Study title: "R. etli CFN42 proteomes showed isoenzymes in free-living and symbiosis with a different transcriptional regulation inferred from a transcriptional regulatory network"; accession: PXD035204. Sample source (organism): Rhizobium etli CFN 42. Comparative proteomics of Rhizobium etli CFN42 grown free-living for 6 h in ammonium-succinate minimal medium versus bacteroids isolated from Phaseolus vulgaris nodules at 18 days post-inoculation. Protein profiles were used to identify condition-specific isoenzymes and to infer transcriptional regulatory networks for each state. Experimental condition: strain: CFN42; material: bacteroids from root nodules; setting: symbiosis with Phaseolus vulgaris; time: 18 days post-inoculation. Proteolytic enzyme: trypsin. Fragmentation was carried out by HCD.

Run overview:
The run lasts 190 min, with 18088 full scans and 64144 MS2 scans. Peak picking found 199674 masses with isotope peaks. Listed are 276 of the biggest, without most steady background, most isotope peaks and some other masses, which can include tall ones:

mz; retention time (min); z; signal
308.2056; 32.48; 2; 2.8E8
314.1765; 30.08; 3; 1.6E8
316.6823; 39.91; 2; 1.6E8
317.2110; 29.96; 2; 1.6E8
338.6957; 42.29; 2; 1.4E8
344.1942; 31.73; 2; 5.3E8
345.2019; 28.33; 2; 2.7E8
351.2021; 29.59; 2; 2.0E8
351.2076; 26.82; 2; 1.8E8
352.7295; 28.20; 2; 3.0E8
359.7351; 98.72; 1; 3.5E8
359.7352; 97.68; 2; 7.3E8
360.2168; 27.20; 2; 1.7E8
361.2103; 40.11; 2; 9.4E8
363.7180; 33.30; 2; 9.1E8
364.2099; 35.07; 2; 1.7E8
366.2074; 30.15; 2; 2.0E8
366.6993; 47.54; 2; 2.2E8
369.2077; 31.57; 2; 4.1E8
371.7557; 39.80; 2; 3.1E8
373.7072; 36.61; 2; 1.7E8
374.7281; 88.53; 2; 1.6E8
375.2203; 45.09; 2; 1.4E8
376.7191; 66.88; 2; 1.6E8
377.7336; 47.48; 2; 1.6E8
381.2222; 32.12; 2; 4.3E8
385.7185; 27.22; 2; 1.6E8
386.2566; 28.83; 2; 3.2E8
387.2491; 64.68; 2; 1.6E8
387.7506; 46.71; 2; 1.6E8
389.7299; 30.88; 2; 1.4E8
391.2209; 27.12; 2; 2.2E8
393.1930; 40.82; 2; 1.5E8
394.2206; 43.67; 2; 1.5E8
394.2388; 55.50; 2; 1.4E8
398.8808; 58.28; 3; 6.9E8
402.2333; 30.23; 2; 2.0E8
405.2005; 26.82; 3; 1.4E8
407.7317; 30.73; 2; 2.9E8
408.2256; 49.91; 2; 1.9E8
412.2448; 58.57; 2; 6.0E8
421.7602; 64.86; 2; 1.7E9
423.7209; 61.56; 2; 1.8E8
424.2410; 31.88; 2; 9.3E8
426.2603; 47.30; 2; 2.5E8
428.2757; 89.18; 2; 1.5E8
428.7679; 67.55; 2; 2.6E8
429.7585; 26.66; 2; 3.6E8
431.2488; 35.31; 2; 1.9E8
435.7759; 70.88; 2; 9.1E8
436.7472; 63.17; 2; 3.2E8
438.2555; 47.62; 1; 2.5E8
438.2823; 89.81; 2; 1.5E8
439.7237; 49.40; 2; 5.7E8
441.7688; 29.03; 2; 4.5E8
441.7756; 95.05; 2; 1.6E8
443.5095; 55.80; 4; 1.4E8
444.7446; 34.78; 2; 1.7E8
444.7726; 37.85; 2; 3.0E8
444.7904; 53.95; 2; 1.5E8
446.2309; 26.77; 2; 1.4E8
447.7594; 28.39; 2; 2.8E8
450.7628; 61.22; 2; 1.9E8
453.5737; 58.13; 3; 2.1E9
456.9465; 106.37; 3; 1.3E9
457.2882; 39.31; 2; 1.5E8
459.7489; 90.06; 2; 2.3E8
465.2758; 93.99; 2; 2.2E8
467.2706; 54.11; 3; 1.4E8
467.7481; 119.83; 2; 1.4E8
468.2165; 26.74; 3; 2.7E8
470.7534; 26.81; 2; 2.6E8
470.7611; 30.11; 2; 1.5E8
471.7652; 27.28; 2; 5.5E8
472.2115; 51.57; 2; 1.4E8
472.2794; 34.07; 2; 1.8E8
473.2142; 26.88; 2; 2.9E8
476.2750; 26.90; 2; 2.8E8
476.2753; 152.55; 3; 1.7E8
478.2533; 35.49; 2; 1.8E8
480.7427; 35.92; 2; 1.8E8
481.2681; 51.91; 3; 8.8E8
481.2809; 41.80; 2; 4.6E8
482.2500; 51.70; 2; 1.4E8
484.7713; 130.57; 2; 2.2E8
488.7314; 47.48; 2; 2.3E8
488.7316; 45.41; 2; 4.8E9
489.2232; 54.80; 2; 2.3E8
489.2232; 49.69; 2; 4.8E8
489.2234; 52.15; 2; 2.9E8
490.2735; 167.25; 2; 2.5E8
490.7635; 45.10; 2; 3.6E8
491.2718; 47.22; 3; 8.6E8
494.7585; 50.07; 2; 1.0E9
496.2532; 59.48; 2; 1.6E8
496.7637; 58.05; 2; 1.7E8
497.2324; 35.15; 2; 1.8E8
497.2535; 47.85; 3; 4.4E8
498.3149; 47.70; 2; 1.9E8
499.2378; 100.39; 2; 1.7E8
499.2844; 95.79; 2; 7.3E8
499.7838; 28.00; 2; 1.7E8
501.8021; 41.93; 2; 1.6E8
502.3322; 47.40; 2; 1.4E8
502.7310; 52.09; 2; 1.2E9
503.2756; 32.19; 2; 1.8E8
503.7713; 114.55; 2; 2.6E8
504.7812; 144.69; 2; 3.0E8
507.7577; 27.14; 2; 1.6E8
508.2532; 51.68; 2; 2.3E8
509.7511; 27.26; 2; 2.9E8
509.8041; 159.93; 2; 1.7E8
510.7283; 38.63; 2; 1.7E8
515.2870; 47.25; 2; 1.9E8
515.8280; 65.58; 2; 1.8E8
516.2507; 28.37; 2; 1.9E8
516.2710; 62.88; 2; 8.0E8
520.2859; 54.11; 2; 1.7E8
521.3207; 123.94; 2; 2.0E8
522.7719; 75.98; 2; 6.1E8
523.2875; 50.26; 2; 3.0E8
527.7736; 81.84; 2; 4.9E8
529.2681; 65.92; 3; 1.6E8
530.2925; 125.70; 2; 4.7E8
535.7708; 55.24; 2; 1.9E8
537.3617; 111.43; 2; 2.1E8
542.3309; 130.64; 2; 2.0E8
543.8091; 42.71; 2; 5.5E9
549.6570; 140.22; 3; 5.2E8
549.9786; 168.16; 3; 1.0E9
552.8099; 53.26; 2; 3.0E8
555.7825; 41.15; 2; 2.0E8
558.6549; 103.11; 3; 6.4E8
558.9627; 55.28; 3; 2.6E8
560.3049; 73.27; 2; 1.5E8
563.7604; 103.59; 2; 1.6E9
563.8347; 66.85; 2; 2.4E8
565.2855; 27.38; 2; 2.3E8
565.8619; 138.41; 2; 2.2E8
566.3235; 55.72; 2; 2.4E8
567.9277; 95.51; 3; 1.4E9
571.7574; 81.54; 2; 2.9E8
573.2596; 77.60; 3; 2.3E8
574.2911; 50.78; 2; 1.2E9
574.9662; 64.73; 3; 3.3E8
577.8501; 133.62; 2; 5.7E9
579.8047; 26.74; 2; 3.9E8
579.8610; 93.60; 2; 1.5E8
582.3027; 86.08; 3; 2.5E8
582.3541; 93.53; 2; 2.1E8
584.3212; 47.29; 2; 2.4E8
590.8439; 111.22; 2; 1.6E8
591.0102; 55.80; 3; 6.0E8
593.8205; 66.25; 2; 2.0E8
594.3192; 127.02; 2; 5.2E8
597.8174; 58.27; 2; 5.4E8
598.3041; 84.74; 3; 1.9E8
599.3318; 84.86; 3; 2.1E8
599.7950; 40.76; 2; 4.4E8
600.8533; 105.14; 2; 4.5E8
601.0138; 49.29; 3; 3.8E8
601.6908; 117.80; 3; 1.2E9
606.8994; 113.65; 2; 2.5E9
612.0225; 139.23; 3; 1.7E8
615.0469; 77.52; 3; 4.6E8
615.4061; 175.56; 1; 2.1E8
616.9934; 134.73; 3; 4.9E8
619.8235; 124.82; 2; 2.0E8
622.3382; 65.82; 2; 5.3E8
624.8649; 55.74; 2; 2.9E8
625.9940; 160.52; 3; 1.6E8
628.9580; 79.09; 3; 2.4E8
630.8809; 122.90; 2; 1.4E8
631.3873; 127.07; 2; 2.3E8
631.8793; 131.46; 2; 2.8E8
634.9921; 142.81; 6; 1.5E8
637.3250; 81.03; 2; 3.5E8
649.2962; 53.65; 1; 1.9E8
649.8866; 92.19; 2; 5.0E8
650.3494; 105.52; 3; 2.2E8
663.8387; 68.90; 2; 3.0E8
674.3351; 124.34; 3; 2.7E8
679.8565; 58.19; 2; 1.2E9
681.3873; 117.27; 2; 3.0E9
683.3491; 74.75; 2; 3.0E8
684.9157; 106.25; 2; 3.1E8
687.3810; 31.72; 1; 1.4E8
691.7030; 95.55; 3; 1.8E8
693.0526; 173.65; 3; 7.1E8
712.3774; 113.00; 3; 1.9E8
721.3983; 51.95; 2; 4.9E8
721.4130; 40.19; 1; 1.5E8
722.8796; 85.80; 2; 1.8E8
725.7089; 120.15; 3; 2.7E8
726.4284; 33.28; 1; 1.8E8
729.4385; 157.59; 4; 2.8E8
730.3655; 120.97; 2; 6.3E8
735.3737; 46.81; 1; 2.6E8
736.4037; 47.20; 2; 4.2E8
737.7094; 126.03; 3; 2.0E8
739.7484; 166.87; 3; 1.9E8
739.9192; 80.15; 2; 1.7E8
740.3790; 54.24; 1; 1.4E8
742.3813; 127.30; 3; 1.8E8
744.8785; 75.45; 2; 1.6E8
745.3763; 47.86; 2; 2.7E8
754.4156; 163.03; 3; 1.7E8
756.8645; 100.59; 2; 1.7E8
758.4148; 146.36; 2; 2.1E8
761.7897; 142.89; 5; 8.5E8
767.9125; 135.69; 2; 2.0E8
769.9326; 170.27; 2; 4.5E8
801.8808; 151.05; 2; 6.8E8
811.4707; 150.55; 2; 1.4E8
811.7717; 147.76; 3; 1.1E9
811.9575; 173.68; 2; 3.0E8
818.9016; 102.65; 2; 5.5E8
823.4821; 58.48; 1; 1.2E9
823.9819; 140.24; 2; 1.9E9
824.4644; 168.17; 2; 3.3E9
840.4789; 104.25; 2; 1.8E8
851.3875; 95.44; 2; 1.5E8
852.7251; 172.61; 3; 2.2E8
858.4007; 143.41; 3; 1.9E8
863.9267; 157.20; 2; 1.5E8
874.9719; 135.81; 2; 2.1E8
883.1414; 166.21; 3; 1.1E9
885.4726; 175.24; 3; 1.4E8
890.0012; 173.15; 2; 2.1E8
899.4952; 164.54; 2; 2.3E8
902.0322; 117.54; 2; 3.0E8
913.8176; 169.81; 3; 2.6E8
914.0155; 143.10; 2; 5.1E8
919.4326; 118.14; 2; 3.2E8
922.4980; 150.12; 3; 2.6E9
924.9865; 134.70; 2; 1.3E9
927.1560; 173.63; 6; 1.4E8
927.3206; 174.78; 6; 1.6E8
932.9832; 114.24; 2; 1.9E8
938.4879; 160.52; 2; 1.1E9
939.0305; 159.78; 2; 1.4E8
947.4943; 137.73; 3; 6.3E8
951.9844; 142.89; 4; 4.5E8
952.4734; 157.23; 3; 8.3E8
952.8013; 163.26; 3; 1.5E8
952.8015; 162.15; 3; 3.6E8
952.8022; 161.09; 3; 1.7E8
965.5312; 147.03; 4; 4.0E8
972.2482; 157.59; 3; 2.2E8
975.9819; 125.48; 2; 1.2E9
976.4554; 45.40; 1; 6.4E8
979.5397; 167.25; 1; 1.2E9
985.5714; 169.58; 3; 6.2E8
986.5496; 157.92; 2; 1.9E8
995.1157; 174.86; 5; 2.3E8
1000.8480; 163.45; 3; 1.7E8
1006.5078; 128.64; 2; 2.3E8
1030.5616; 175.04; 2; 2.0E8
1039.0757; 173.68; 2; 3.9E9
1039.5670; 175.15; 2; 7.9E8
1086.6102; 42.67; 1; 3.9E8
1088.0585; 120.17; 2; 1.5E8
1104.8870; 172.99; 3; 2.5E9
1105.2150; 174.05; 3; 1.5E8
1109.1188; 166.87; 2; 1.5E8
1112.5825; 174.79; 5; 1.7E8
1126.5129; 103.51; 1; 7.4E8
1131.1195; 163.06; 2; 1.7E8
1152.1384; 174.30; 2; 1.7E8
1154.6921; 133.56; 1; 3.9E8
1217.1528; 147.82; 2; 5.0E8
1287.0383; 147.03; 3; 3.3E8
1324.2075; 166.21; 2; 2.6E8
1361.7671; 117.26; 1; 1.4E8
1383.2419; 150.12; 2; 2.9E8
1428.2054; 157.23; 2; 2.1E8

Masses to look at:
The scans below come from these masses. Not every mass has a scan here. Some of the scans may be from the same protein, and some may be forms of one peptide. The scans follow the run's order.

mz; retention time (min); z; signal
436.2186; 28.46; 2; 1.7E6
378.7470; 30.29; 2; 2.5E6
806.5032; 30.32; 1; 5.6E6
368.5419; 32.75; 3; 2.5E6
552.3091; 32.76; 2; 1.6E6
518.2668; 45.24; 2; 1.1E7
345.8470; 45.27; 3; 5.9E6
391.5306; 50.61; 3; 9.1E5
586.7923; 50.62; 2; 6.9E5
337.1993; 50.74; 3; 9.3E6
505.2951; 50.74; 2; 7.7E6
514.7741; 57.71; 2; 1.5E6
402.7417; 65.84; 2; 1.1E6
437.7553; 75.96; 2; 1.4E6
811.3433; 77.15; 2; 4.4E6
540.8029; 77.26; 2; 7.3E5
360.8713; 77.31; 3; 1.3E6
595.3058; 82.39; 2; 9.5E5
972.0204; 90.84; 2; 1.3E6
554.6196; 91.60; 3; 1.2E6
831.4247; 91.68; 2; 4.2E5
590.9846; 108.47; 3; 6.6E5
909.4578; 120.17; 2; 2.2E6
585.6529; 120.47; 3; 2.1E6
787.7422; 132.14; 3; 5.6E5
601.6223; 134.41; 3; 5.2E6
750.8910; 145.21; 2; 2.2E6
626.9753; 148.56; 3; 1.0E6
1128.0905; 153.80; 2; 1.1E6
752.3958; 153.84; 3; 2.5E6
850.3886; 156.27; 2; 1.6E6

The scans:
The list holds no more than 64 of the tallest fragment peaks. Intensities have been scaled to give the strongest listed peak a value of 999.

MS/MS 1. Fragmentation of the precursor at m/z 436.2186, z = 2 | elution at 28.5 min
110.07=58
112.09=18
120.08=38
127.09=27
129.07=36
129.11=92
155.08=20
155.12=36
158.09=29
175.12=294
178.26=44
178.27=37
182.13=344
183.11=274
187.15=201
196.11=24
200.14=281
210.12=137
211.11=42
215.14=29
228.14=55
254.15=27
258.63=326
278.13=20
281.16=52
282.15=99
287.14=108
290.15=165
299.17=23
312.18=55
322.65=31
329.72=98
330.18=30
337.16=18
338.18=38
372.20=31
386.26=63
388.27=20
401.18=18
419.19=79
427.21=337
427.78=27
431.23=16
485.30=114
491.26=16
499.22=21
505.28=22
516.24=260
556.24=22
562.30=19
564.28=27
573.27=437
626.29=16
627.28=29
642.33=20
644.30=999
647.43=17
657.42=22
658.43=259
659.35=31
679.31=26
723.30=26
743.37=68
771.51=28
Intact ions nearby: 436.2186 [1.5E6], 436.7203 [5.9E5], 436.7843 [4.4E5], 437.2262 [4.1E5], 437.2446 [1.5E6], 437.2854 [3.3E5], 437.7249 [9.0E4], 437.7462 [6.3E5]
What each peak is:
175.12 → y1
290.15 → y2
419.19 → y3
516.24 → y4
258.63 → y4(2+)
573.27 → y5
287.14 → y5(2+)
644.30 → y6
322.65 → y6(2+)
743.37 → y7
228.14 → b2
299.17 → b3
158.09 → y1-NH3
401.18 → y3-H2O
499.22 → y4-NH3
556.24 → y5-NH3
278.13 → y5-H2O(2+)
626.29 → y6-H2O
627.28 → y6-NH3
210.12 → b2-H2O
211.11 → b2-NH3
281.16 → b3-H2O
282.15 → b3-NH3
338.18 → b4-H2O
564.28 → b6-H2O
679.31 → b7-H2O
200.14 → a2
427.21 → prec-H2O(2+)
127.09 → int(GP-CO)
129.07 → int(AG)
155.08 → int(GP)
112.09 → imm(R-NH3)
Potential peptides:
#1 QVAGPEDR [almost certain]

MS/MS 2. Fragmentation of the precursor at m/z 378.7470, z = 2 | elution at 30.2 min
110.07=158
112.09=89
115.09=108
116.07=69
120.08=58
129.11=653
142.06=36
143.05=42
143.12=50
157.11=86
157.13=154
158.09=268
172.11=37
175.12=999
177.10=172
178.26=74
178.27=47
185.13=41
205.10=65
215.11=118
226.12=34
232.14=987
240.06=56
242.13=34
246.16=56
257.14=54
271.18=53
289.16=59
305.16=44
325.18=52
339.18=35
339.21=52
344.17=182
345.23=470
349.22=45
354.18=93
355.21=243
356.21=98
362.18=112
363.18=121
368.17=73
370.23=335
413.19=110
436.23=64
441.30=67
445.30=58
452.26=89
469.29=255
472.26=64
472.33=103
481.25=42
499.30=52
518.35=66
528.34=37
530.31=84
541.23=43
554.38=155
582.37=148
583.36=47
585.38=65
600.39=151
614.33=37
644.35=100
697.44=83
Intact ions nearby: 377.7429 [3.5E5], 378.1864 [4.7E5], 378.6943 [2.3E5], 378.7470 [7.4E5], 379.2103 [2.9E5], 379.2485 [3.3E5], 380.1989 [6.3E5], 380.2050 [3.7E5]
What each peak is: none made
Potential peptides: no confident match

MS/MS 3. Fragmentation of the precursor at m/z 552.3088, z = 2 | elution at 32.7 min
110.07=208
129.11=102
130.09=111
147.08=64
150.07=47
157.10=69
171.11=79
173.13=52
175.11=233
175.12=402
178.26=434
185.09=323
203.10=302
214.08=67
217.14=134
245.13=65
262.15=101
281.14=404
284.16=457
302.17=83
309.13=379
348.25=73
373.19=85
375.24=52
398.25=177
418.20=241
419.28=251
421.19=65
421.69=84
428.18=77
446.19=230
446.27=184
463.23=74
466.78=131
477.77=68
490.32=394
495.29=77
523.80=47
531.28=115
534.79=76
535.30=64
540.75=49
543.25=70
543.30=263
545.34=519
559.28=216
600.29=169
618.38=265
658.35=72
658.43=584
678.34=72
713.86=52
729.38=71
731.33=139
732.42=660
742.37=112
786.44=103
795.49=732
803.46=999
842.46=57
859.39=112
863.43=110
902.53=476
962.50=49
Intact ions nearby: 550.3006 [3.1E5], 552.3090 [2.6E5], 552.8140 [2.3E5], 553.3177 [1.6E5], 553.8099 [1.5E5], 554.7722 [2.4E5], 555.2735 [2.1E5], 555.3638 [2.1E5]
What each peak is:
175.12 → y1
262.15 → y2
375.24 → y3
446.27 → y4
545.34 → y5
658.43 → y6
795.49 → y7
398.25 → y7(2+)
466.78 → y8(2+)
495.29 → y9(2+)
523.80 → y10(2+)
309.13 → b4
446.19 → b5
559.28 → b6
658.35 → b7
729.38 → b8
842.46 → b9
245.13 → y2-NH3
428.18 → b5-H2O
281.14 → a4
418.20 → a5
531.28 → a6
543.30 → prec-H2O(2+)
110.07 → imm(H)
Potential peptides:
#1 GGGHHIVAISR [almost certain]

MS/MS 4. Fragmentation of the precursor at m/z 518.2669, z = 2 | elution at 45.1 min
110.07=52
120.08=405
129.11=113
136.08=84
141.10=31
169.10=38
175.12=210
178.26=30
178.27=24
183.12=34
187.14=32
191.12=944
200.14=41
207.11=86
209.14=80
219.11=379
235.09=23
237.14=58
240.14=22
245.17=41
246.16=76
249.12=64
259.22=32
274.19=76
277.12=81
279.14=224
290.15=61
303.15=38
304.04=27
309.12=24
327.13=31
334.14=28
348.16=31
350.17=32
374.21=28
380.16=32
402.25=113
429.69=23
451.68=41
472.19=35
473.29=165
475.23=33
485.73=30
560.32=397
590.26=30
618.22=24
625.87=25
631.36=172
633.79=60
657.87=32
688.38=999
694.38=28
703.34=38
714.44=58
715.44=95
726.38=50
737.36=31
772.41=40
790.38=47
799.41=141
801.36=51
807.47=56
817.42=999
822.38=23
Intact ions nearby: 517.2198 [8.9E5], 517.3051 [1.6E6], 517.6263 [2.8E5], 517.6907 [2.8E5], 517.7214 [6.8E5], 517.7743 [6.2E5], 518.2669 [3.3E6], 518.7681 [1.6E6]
What each peak is:
175.12 → y1
274.19 → y2
402.25 → y3
473.29 → y4
560.32 → y5
631.36 → y6
688.38 → y7
817.42 → y8
219.11 → b2
348.16 → b3
799.41 → y8-H2O
191.12 → a2
249.12 → int(FE-CO)
277.12 → int(FE)
334.14 → int(FEG)
120.08 → imm(F)
Potential peptides:
#1 AFEGASAQVR [almost certain]

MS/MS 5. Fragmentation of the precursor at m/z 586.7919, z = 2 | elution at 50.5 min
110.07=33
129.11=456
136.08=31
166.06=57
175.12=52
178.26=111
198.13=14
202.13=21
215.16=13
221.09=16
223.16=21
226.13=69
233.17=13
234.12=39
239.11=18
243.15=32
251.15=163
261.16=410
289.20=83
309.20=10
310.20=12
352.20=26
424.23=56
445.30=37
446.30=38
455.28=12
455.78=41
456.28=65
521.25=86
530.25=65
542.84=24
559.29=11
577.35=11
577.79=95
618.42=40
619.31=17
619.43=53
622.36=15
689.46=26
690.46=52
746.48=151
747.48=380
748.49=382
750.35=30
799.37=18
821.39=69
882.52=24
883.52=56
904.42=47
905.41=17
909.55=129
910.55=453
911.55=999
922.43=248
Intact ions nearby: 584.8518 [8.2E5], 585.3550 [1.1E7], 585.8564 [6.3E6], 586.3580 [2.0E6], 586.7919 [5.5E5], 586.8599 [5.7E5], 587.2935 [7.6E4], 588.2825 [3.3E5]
What each peak is:
175.12 → y1
619.31 → y5
750.35 → y6
821.39 → y7
922.43 → y8
530.25 → y9(2+)
251.15 → b2
352.20 → b3
904.42 → y8-H2O
905.41 → y8-NH3
521.25 → y9-H2O(2+)
223.16 → a2
577.79 → prec-H2O(2+)
110.07 → imm(H)
Potential peptides:
#1 IHTAMSELDR [almost certain]

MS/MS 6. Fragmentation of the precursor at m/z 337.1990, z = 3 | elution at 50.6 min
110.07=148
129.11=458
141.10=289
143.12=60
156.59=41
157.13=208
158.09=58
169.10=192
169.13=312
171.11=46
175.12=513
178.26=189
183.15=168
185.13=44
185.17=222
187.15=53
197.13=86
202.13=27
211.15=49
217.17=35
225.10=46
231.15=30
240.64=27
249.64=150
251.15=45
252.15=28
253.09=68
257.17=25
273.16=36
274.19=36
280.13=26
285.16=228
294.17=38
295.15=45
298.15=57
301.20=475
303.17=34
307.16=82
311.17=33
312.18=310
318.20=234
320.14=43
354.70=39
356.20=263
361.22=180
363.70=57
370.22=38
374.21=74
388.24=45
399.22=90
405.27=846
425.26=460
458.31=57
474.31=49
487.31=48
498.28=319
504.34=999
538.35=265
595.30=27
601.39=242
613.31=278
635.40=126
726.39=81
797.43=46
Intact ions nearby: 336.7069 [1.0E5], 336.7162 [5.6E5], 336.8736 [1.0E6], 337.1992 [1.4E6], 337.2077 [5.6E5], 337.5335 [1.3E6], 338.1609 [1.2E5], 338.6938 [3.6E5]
What each peak is:
175.12 → y1
274.19 → y2
361.22 → y3
498.28 → y4
249.64 → y4(2+)
613.31 → y5
307.16 → y5(2+)
726.39 → y6
363.70 → y6(2+)
797.43 → y7
399.22 → y7(2+)
158.09 → y1-NH3
240.64 → y4-H2O(2+)
595.30 → y5-H2O
298.15 → y5-H2O(2+)
354.70 → y6-H2O(2+)
185.17 → a2
110.07 → imm(H)
Potential peptides:
#1 LVALDHSVR [almost certain]

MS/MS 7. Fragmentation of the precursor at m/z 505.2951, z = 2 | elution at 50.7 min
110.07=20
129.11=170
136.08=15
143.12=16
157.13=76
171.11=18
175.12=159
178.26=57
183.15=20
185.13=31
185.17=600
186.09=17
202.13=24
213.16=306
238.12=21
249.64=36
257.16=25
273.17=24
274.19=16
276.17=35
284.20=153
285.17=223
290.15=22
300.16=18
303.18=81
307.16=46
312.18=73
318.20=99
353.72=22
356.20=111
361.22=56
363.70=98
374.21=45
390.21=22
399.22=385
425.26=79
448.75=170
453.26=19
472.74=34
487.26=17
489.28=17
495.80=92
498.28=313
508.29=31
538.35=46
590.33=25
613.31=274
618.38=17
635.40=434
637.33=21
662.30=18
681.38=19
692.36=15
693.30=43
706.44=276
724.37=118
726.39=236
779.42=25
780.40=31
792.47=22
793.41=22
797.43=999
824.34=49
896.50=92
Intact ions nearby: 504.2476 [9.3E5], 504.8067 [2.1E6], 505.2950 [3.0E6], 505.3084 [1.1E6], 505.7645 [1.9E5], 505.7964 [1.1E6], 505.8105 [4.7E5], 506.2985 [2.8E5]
The same neutral mass as scan 6, in a different charge state and at about the same time. Shared peaks include that scan's y4, y4(2+), y5, y5(2+), y6, y6(2+), y7 and y7(2+).
What each peak is:
175.12 → y1
274.19 → y2
361.22 → y3
498.28 → y4
249.64 → y4(2+)
613.31 → y5
307.16 → y5(2+)
726.39 → y6
363.70 → y6(2+)
797.43 → y7
399.22 → y7(2+)
896.50 → y8
448.75 → y8(2+)
213.16 → b2
284.20 → b3
257.16 → y2-NH3
779.42 → y7-H2O
780.40 → y7-NH3
390.21 → y7-H2O(2+)
185.17 → a2
143.12 → int(VA-CO)
157.13 → int(AL-CO)
171.11 → int(VA)
185.13 → int(AL)
300.16 → int(ALD)
110.07 → imm(H)
Potential peptides:
#1 LVALDHSVR [almost certain]
Likely interfering peptide: AGGVSEGIYR/2 at m/z 504.76, with b3 186.09, y4 508.29, y5 637.33, y6 724.37

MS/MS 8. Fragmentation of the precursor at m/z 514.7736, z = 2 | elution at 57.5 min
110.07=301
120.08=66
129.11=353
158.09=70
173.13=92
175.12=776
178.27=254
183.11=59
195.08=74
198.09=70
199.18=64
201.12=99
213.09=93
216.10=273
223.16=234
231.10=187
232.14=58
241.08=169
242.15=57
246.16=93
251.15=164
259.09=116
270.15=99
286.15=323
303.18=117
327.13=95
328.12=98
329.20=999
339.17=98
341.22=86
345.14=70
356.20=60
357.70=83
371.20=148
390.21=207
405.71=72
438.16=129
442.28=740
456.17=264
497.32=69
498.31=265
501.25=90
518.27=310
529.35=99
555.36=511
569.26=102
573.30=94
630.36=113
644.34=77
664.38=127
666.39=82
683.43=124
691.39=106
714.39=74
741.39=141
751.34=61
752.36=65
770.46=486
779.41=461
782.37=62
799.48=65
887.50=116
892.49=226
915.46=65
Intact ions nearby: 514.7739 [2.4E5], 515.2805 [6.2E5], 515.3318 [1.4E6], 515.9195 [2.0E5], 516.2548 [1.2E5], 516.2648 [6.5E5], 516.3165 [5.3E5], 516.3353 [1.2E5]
What each peak is:
175.12 → y1
232.14 → y2
329.20 → y3
442.28 → y4
555.36 → y5
683.43 → y6
770.46 → y7
259.09 → b2
158.09 → y1-NH3
666.39 → y6-NH3
241.08 → b2-H2O
328.12 → b3-H2O
456.17 → b4-H2O
569.26 → b5-H2O
231.10 → a2
198.09 → int(SQ-H2O)
216.10 → int(SQ)
242.15 → int(QI)
327.13 → int(ESQ-H2O)
345.14 → int(ESQ)
Potential peptides:
#1 EESQILPGR [almost certain]
Likely interfering peptide: HIDYLVNR/2 at m/z 515.28, with b2 251.15, y5 664.38, b6 741.39, y6 779.41, y7 892.49

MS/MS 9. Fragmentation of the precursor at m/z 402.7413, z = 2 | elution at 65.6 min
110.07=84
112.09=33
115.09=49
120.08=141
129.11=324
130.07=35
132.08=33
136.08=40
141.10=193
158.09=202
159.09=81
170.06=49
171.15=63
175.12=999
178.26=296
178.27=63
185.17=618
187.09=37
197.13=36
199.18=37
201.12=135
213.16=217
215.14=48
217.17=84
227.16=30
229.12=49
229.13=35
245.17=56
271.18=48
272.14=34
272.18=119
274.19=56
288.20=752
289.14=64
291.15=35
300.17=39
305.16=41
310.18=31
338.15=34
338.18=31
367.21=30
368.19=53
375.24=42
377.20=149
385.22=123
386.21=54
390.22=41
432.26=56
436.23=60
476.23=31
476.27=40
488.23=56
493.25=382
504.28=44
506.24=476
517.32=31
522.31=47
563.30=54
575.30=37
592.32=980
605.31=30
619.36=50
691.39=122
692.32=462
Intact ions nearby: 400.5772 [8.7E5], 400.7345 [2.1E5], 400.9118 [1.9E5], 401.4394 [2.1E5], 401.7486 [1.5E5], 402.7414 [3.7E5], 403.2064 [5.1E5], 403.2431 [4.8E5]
What each peak is:
175.12 → y1
436.23 → y4
493.25 → y5
592.32 → y6
691.39 → y7
213.16 → b2
158.09 → y1-NH3
305.16 → y2-NH3
476.23 → y5-NH3
575.30 → y6-NH3
185.17 → a2
112.09 → imm(R-NH3)
120.08 → imm(F)
Potential peptides:
#1 IVVGGGFR [highly likely]

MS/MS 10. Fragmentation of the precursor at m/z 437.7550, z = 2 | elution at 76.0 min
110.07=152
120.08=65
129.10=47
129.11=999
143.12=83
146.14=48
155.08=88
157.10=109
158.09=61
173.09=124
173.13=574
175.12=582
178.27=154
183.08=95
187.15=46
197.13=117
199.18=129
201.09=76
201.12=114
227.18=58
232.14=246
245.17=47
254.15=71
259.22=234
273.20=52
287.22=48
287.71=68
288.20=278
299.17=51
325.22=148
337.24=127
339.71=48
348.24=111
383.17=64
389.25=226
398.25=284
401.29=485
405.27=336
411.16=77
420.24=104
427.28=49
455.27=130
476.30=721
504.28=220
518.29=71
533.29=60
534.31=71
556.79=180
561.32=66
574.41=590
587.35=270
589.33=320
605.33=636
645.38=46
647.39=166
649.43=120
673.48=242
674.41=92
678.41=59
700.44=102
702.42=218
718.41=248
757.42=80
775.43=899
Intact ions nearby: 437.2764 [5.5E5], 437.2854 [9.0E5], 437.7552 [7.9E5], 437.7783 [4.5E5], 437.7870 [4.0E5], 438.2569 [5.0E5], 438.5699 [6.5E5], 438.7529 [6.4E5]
What each peak is:
175.12 → y1
288.20 → y2
389.25 → y3
504.28 → y4
605.33 → y5
718.41 → y6
775.43 → y7
157.10 → b2
158.09 → y1-NH3
757.42 → y7-H2O
129.10 → a2
Potential peptides:
#1 VGLTDTLR [almost certain]

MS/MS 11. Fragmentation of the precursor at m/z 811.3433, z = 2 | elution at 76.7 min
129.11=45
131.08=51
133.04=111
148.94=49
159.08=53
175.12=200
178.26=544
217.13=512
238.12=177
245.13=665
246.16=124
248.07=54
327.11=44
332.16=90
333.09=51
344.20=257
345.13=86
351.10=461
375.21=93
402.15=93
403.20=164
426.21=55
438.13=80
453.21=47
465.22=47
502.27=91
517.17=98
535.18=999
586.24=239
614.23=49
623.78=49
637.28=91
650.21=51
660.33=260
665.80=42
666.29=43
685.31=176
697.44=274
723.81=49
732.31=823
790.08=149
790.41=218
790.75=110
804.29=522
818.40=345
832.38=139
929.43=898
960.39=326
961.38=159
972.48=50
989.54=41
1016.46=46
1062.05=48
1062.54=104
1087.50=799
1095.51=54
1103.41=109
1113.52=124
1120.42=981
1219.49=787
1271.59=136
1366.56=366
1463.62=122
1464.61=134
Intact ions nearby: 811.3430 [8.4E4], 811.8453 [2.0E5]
What each peak is:
351.10 → y3
438.13 → y4
535.18 → y5
650.21 → y6
804.29 → y8
960.39 → y9
1120.42 → y10
1219.49 → y11
1366.56 → y12
1463.62 → y13
732.31 → y13(2+)
159.08 → b2
403.20 → b4
502.27 → b5
818.40 → b7
972.48 → b9
1087.50 → b10
1271.59 → b12
333.09 → y3-H2O
517.17 → y5-H2O
238.12 → b3-H2O
131.08 → a2
375.21 → a4
217.13 → int(PF-CO)
245.13 → int(PF)
248.07 → int(SC(cam))
327.11 → int(PSC(cam)-H2O)
332.16 → int(SPF)
344.20 → int(PFV)
345.13 → int(PSC(cam))
402.15 → int(PSC(cam)G)
426.21 → int(RPGD)
614.23 → int(PGDPSC(cam))
660.33 → int(PFVC(cam)R)
133.04 → imm(C(cam))
1464.61 → y13+i
Potential peptides:
#1 ASPFVC(cam)RPGDPSC(cam)GD [almost certain]

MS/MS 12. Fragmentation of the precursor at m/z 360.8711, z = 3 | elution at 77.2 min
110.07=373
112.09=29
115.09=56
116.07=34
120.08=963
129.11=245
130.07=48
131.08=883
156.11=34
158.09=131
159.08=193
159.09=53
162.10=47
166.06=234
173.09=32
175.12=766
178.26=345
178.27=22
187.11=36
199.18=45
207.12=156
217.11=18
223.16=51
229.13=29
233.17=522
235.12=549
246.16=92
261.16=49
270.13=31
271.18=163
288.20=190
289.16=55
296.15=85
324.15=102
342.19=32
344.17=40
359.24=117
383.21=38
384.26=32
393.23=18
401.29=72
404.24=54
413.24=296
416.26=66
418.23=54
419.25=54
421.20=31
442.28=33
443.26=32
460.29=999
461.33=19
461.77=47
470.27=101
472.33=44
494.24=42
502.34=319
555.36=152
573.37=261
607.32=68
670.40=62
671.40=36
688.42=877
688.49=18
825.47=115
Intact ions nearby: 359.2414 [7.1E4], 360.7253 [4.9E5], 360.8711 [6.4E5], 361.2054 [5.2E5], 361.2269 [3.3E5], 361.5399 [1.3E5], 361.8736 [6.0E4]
What each peak is:
175.12 → y1
288.20 → y2
401.29 → y3
502.34 → y4
688.42 → y5
825.47 → y6
413.24 → y6(2+)
461.77 → y7(2+)
159.08 → b2
158.09 → y1-NH3
271.18 → y2-NH3
384.26 → y3-NH3
670.40 → y5-H2O
671.40 → y5-NH3
404.24 → y6-H2O(2+)
131.08 → a2
207.12 → int(PH-CO)
235.12 → int(PH)
296.15 → int(HW-CO)
324.15 → int(HW)
421.20 → int(PHW)
110.07 → imm(H)
112.09 → imm(R-NH3)
159.09 → imm(W)
Potential peptides:
#1 SAPHWTILR [almost certain]

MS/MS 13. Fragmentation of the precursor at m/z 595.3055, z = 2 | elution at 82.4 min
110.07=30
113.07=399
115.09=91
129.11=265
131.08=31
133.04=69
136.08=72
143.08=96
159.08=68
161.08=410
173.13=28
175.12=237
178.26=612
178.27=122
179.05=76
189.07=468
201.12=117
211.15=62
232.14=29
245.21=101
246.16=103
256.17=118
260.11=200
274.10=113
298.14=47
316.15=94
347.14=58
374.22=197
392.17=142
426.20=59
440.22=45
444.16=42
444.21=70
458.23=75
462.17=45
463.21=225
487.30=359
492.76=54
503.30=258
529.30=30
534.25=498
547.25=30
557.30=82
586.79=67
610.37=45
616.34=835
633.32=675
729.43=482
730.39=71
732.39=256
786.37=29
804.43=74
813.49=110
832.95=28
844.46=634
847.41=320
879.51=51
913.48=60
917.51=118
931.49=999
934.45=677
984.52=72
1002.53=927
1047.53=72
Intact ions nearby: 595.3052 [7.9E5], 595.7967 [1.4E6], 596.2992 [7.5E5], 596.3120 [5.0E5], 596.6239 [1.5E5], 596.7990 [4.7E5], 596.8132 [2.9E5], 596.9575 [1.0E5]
What each peak is:
175.12 → y1
392.17 → y3
463.21 → y4
534.25 → y5
633.32 → y6
732.39 → y7
847.41 → y8
934.45 → y9
1047.53 → y10
143.08 → b2
256.17 → b3
458.23 → b5
557.30 → b6
440.22 → b5-H2O
115.09 → a2
529.30 → a6
586.79 → prec-NH3(2+)
298.14 → int(LSD-H2O)
316.15 → int(LSD)
133.04 → imm(C(cam))
Potential peptides:
#1 AALSDVVAAGC(cam)R [almost certain]

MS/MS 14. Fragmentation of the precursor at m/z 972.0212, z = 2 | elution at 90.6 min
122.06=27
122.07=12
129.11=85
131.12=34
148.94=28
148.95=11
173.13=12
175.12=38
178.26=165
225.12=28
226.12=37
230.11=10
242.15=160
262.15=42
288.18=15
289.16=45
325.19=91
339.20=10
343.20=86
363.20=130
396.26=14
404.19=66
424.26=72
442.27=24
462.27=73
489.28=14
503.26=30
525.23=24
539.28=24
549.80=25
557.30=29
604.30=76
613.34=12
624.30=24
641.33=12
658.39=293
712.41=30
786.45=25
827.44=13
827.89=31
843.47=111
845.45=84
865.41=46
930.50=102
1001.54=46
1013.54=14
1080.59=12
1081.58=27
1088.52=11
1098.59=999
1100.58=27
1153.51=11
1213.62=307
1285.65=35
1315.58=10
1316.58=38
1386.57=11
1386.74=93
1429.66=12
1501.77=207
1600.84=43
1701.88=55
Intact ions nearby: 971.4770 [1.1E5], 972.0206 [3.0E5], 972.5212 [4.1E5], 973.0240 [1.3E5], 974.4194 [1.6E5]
What each peak is: none made
Potential peptides: no confident match

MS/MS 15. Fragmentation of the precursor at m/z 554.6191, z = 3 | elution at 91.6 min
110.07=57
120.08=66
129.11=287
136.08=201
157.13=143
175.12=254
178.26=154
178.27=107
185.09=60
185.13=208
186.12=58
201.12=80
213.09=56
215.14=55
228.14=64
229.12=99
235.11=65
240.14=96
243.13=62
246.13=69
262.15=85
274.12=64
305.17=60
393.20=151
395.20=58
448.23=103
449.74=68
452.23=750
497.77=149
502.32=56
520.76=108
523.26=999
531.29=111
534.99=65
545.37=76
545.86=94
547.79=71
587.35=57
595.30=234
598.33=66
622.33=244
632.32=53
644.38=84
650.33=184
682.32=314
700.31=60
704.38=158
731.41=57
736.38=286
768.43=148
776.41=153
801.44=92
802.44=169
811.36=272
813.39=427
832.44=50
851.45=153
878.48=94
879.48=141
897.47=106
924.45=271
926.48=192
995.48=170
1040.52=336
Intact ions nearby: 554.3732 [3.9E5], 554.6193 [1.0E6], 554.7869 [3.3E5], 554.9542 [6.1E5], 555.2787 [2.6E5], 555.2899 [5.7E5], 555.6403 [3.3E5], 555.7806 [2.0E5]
What each peak is:
175.12 → y1
395.20 → y3
452.23 → y4
523.26 → y5
622.33 → y6
736.38 → y7
650.33 → b6
813.39 → b7
926.48 → b8
1040.52 → b9
520.76 → b9(2+)
832.44 → y8-NH3
547.79 → y10-NH3(2+)
632.32 → b6-H2O
228.14 → int(LN)
110.07 → imm(H)
136.08 → imm(Y)
Potential peptides:
#1 LGQHDVYLNVAGGYR [almost certain]

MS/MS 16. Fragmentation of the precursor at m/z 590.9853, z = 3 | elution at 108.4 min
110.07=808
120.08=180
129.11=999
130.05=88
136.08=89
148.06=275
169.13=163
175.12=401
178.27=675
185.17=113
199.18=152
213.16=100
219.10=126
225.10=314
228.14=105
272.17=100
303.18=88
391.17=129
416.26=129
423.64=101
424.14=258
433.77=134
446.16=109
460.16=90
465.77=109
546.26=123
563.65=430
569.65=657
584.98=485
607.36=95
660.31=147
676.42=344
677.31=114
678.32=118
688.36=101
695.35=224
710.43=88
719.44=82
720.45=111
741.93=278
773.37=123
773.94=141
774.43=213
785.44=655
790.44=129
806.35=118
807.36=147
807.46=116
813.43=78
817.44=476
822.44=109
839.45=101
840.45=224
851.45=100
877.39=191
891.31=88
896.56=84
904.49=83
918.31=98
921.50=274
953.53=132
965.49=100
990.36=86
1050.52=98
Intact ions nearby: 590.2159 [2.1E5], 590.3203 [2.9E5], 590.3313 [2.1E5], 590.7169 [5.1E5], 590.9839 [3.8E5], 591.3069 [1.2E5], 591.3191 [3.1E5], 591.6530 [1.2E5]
What each peak is:
175.12 → y1
774.43 → y6
465.77 → y7(2+)
817.44 → y13(2+)
225.10 → b2
710.43 → y6-CH4SO
433.77 → y7-CH4SO(2+)
785.44 → y13-CH4SO(2+)
569.65 → prec-CH4SO(3+)
584.98 → prec-H2O(3+)
110.07 → imm(H)
120.08 → imm(F)
Potential peptides:
#1 HSLQIFDRPEM(ox)LLR [highly likely]

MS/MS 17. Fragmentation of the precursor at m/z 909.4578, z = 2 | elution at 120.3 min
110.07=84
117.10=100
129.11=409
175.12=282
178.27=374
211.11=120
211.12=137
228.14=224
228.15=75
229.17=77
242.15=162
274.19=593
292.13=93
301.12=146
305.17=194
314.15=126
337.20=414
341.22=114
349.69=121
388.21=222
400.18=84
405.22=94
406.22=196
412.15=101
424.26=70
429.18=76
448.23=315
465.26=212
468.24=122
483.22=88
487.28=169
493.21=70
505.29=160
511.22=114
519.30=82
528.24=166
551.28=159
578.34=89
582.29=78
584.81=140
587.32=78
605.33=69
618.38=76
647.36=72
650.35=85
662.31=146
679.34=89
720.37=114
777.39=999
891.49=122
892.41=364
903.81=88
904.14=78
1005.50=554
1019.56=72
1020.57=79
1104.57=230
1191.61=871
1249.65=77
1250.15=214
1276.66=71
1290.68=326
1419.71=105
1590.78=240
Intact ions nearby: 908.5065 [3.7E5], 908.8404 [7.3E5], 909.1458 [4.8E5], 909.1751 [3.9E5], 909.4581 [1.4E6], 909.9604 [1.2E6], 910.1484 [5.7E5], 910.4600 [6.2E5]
What each peak is:
175.12 → y1
274.19 → y2
720.37 → y6
777.39 → y7
892.41 → y8
1005.50 → y9
1104.57 → y10
1191.61 → y11
1290.68 → y12
1419.71 → y13
1590.78 → y15
228.14 → b2
528.24 → b5
211.11 → b2-NH3
511.22 → b5-NH3
301.12 → int(GNE)
400.18 → int(GNEV)
429.18 → int(QGNE)
Potential peptides:
#1 VQGNEVSVLDGPYADVR [almost certain]

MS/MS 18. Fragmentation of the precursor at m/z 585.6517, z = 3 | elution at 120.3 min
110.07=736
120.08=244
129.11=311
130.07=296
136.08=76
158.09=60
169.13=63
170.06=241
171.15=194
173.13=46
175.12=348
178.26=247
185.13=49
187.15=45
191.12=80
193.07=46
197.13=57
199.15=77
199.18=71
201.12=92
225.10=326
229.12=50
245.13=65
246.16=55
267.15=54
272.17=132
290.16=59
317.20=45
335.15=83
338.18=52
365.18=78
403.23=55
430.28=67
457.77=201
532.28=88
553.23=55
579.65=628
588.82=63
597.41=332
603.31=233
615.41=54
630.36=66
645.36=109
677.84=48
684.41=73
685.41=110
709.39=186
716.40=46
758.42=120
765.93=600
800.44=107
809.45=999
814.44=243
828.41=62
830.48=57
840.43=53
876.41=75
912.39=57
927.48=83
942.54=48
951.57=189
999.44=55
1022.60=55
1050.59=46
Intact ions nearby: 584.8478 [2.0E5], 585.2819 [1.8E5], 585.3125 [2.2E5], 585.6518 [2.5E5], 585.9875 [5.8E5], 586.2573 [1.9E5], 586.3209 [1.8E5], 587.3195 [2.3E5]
Relative to scan 16, this peptide measures about 16.00 Da lighter. Recurring here: that scan's b2 and y1. Shifted by that mass, divided by the ion's charge: scan 16's y6 to 758.42, y7(2+) to 457.77, y13(2+) to 809.45.
What each peak is:
175.12 → y1
758.42 → y6
457.77 → y7(2+)
588.82 → y9(2+)
645.36 → y10(2+)
709.39 → y11(2+)
765.93 → y12(2+)
809.45 → y13(2+)
225.10 → b2
338.18 → b3
677.84 → b11(2+)
158.09 → y1-NH3
800.44 → y13-H2O(2+)
603.31 → b10-H2O(2+)
579.65 → prec-H2O(3+)
173.13 → int(SL-CO)
201.12 → int(SL)
110.07 → imm(H)
120.08 → imm(F)
Potential peptides:
#1 HSLQIFDRPEMLLR [almost certain]

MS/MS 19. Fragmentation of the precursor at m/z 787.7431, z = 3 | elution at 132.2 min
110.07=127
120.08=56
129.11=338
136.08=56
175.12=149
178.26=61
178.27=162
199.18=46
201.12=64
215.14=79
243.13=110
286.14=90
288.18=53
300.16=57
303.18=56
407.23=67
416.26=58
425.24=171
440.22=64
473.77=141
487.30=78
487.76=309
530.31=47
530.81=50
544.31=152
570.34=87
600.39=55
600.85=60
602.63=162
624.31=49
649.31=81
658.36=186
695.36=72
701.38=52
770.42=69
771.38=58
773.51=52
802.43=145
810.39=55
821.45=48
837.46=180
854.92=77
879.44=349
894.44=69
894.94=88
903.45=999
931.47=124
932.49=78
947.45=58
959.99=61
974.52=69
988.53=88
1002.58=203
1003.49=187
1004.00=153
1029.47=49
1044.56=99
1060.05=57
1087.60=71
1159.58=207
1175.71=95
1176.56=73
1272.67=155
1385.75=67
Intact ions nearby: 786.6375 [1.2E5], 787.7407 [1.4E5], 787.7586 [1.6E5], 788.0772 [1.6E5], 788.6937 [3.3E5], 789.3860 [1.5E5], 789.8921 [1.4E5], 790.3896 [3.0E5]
What each peak is:
175.12 → y1
854.92 → y15(2+)
903.45 → y16(2+)
959.99 → y17(2+)
1060.05 → y19(2+)
243.13 → b2
894.44 → y16-H2O(2+)
894.94 → y16-NH3(2+)
425.24 → b4-H2O
879.44 → b16-H2O(2+)
215.14 → a2
300.16 → int(IGE)
Potential peptides:
#1 ELISIPPIGEDDRDQPSQVPR [highly likely]

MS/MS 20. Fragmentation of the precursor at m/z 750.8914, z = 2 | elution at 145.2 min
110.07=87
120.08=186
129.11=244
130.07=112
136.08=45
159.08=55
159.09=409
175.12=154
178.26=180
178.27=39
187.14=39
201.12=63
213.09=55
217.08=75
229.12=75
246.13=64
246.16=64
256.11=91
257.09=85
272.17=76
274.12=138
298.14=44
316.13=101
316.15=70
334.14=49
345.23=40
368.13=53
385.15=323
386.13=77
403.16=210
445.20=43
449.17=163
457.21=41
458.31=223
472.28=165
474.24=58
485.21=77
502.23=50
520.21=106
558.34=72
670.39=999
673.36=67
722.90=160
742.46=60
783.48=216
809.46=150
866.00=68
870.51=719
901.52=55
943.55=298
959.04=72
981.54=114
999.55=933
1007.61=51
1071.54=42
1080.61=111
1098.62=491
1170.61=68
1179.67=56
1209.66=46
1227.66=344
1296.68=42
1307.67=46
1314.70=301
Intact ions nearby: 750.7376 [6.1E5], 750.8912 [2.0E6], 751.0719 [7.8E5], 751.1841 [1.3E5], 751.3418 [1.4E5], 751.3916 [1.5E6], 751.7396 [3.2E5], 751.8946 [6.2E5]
What each peak is:
175.12 → y1
246.16 → y2
345.23 → y3
458.31 → y4
670.39 → y6
783.48 → y7
870.51 → y8
999.55 → y9
1098.62 → y10
1227.66 → y11
1314.70 → y12
274.12 → b2
403.16 → b3
502.23 → b4
981.54 → y9-H2O
1080.61 → y10-H2O
1209.66 → y11-H2O
1296.68 → y12-H2O
256.11 → b2-H2O
385.15 → b3-H2O
246.13 → a2
474.24 → a4
201.12 → int(SL)
213.09 → int(PD)
217.08 → int(SE)
229.12 → int(EV)
298.14 → int(SEV-H2O)
316.15 → int(SEV)
445.20 → int(SEVE)
159.09 → imm(W)
Potential peptides:
#1 WSEVESLPDLVAR [almost certain]

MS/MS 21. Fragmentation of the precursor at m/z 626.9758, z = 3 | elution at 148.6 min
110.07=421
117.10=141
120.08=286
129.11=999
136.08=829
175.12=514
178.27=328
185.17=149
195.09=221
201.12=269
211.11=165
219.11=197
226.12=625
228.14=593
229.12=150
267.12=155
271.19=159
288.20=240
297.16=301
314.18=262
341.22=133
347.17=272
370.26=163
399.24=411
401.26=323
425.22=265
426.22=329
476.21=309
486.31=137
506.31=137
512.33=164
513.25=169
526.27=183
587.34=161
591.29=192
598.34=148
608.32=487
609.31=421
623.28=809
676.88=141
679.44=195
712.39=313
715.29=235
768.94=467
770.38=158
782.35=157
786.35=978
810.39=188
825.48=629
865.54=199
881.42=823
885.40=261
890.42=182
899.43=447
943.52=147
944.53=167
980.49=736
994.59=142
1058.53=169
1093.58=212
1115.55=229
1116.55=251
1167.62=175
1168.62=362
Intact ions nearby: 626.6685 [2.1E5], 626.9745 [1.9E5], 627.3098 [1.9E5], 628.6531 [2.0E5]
What each peak is:
175.12 → y1
347.17 → y3
476.21 → y4
623.28 → y5
786.35 → y6
899.43 → y7
890.42 → y15(2+)
810.39 → b7
881.42 → b8
980.49 → b9
1093.58 → b10
110.07 → imm(H)
120.08 → imm(F)
136.08 → imm(Y)
Potential peptides:
#1 VVEHMVDAVLYFEGDR [almost certain]

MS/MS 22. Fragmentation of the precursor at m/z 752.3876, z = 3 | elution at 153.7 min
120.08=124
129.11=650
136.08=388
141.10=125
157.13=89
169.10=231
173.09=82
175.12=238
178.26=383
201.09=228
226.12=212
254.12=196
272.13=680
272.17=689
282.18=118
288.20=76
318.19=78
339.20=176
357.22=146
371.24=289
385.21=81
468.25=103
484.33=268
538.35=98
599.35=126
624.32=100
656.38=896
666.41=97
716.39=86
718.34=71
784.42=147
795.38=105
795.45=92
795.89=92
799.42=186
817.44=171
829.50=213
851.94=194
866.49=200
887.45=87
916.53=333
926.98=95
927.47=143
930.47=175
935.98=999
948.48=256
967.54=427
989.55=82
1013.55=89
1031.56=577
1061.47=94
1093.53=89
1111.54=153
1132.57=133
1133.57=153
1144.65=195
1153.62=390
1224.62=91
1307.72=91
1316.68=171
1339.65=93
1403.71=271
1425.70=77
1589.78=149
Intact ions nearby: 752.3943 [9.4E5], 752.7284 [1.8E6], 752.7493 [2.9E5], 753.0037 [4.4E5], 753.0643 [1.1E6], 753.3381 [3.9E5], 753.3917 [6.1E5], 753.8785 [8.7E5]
What each peak is:
175.12 → y1
288.20 → y2
538.35 → y4
666.41 → y5
795.45 → y6
866.49 → y7
967.54 → y8
1153.62 → y9
1316.68 → y10
1403.71 → y11
1589.78 → y13
851.94 → y14(2+)
887.45 → y15(2+)
935.98 → y16(2+)
201.09 → b2
272.13 → b3
385.21 → b4
926.98 → y16-H2O(2+)
927.47 → y16-NH3(2+)
254.12 → b3-H2O
173.09 → a2
357.22 → a4
282.18 → int(AIP)
339.20 → int(PALG)
468.25 → int(PALGE)
136.08 → imm(Y)
Potential peptides:
#1 EAAIPALGESYWTAEQHLIR [almost certain]

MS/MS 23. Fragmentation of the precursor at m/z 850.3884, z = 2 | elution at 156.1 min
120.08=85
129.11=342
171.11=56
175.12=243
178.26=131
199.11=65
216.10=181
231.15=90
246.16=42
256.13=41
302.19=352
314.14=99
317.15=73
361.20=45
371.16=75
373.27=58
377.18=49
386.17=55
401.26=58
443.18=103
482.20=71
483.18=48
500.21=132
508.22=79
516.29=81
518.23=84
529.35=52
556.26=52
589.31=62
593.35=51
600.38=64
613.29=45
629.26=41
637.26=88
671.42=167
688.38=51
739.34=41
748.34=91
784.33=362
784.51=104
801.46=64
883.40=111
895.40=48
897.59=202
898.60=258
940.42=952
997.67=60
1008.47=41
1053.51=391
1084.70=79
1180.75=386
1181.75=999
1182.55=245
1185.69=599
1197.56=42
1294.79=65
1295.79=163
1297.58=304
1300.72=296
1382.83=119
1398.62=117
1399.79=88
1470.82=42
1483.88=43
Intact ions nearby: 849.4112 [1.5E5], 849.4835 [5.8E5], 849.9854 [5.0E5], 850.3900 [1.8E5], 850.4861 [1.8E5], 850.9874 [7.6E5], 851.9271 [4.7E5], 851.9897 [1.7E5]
What each peak is:
175.12 → y1
377.18 → y3
508.22 → y4
637.26 → y5
784.33 → y6
883.40 → y7
940.42 → y8
1053.51 → y9
1182.55 → y10
1297.58 → y11
1398.62 → y12
748.34 → y13(2+)
518.23 → b5
739.34 → y13-H2O(2+)
500.21 → b5-H2O
629.26 → b6-H2O
256.13 → int(GPT)
314.14 → int(PTD)
371.16 → int(GPTD)
443.18 → int(PTDE)
556.26 → int(PTDEI)
613.29 → int(PTDEIG)
120.08 → imm(F)
Potential peptides:
#1 FGPTDEIGVFEMSDR [almost certain]

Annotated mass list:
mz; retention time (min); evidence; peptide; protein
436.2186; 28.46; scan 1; QVAGPEDR; Probable transcriptional regulator protein, MarR family (Q2K5V8)
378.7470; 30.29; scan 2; unknown; -
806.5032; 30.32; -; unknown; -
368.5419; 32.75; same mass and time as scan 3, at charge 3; GGGHHIVAISR; Nucleoside-diphosphate-sugar epimerase protein (Q2KBE8)
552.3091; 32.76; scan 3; GGGHHIVAISR; Nucleoside-diphosphate-sugar epimerase protein (Q2KBE8)
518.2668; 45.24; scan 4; AFEGASAQVR; Probable transcriptional regulator protein, MarR family (Q2K5V8)
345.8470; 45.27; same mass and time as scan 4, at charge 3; AFEGASAQVR; Probable transcriptional regulator protein, MarR family (Q2K5V8)
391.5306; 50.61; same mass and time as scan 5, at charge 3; IHTAMSELDR; radA
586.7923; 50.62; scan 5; IHTAMSELDR; radA
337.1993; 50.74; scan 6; LVALDHSVR; Probable menaquinone biosynthesis methyltransferase protein (Q2K6W8)
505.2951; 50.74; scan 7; LVALDHSVR; Probable menaquinone biosynthesis methyltransferase protein (Q2K6W8)
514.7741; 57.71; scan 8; EESQILPGR; ftsA
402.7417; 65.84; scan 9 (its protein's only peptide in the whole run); IVVGGGFR; Hypothetical conserved protein (Q2K1S0) (rests on one peptide)
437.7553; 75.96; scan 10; VGLTDTLR; Adenylate cyclase protein (Q2K475)
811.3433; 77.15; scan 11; ASPFVC(cam)RPGDPSC(cam)GD; Hypothetical conserved protein (Q2KDW4)
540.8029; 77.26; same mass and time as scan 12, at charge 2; SAPHWTILR; Nucleoside-diphosphate-sugar epimerase protein (Q2KBE8)
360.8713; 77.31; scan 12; SAPHWTILR; Nucleoside-diphosphate-sugar epimerase protein (Q2KBE8)
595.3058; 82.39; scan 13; AALSDVVAAGC(cam)R; Probable menaquinone biosynthesis methyltransferase protein (Q2K6W8)
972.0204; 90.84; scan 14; unknown; -
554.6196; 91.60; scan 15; LGQHDVYLNVAGGYR; radA
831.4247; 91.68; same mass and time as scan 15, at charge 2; LGQHDVYLNVAGGYR; radA
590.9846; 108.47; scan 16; HSLQIFDRPEM(ox)LLR; Probable menaquinone biosynthesis methyltransferase protein (Q2K6W8)
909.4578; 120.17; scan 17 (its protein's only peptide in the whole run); VQGNEVSVLDGPYADVR; Hypothetical conserved protein (Q2K7P0) (rests on one peptide)
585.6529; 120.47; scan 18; HSLQIFDRPEMLLR; Probable menaquinone biosynthesis methyltransferase protein (Q2K6W8)
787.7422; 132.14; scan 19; ELISIPPIGEDDRDQPSQVPR; ftsA
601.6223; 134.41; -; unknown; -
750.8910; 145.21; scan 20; WSEVESLPDLVAR; radA
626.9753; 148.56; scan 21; VVEHMVDAVLYFEGDR; radA
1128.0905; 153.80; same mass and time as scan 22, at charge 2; EAAIPALGESYWTAEQHLIR; Nucleoside-diphosphate-sugar epimerase protein (Q2KBE8)
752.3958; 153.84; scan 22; EAAIPALGESYWTAEQHLIR; Nucleoside-diphosphate-sugar epimerase protein (Q2KBE8)
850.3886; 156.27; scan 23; FGPTDEIGVFEMSDR; radA

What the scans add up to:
- Scans 1 and 4: 2 peptides of Probable transcriptional regulator protein, MarR family (RHE_CH03011, Q2K5V8). These scans cover residues 83-90 and 119-128 of its 145 residues.
- Scans 3, 12 and 22: 3 peptides of Nucleoside-diphosphate-sugar epimerase protein (RHE_CH01029, Q2KBE8). These scans cover residues 24-34 and 108-136 of its 282 residues.
- Scans 5, 15, 20, 21 and 23: 5 peptides of DNA repair protein RadA (radA, Q2KAA3). These scans cover residues 71-80, 228-243, 257-271, 349-363 and 440-452 of its 466 residues.
- Scans 6, 7, 13, 16 and 18: 3 peptides of Probable menaquinone biosynthesis methyltransferase protein (RHE_CH02647, Q2K6W8). These scans cover residues 28-39, 145-153 and 194-207 of its 351 residues.
- Scans 8 and 19: 2 peptides of Cell division protein FtsA (ftsA, Q2K6C7). These scans cover residues 46-54 and 298-318 of its 443 residues.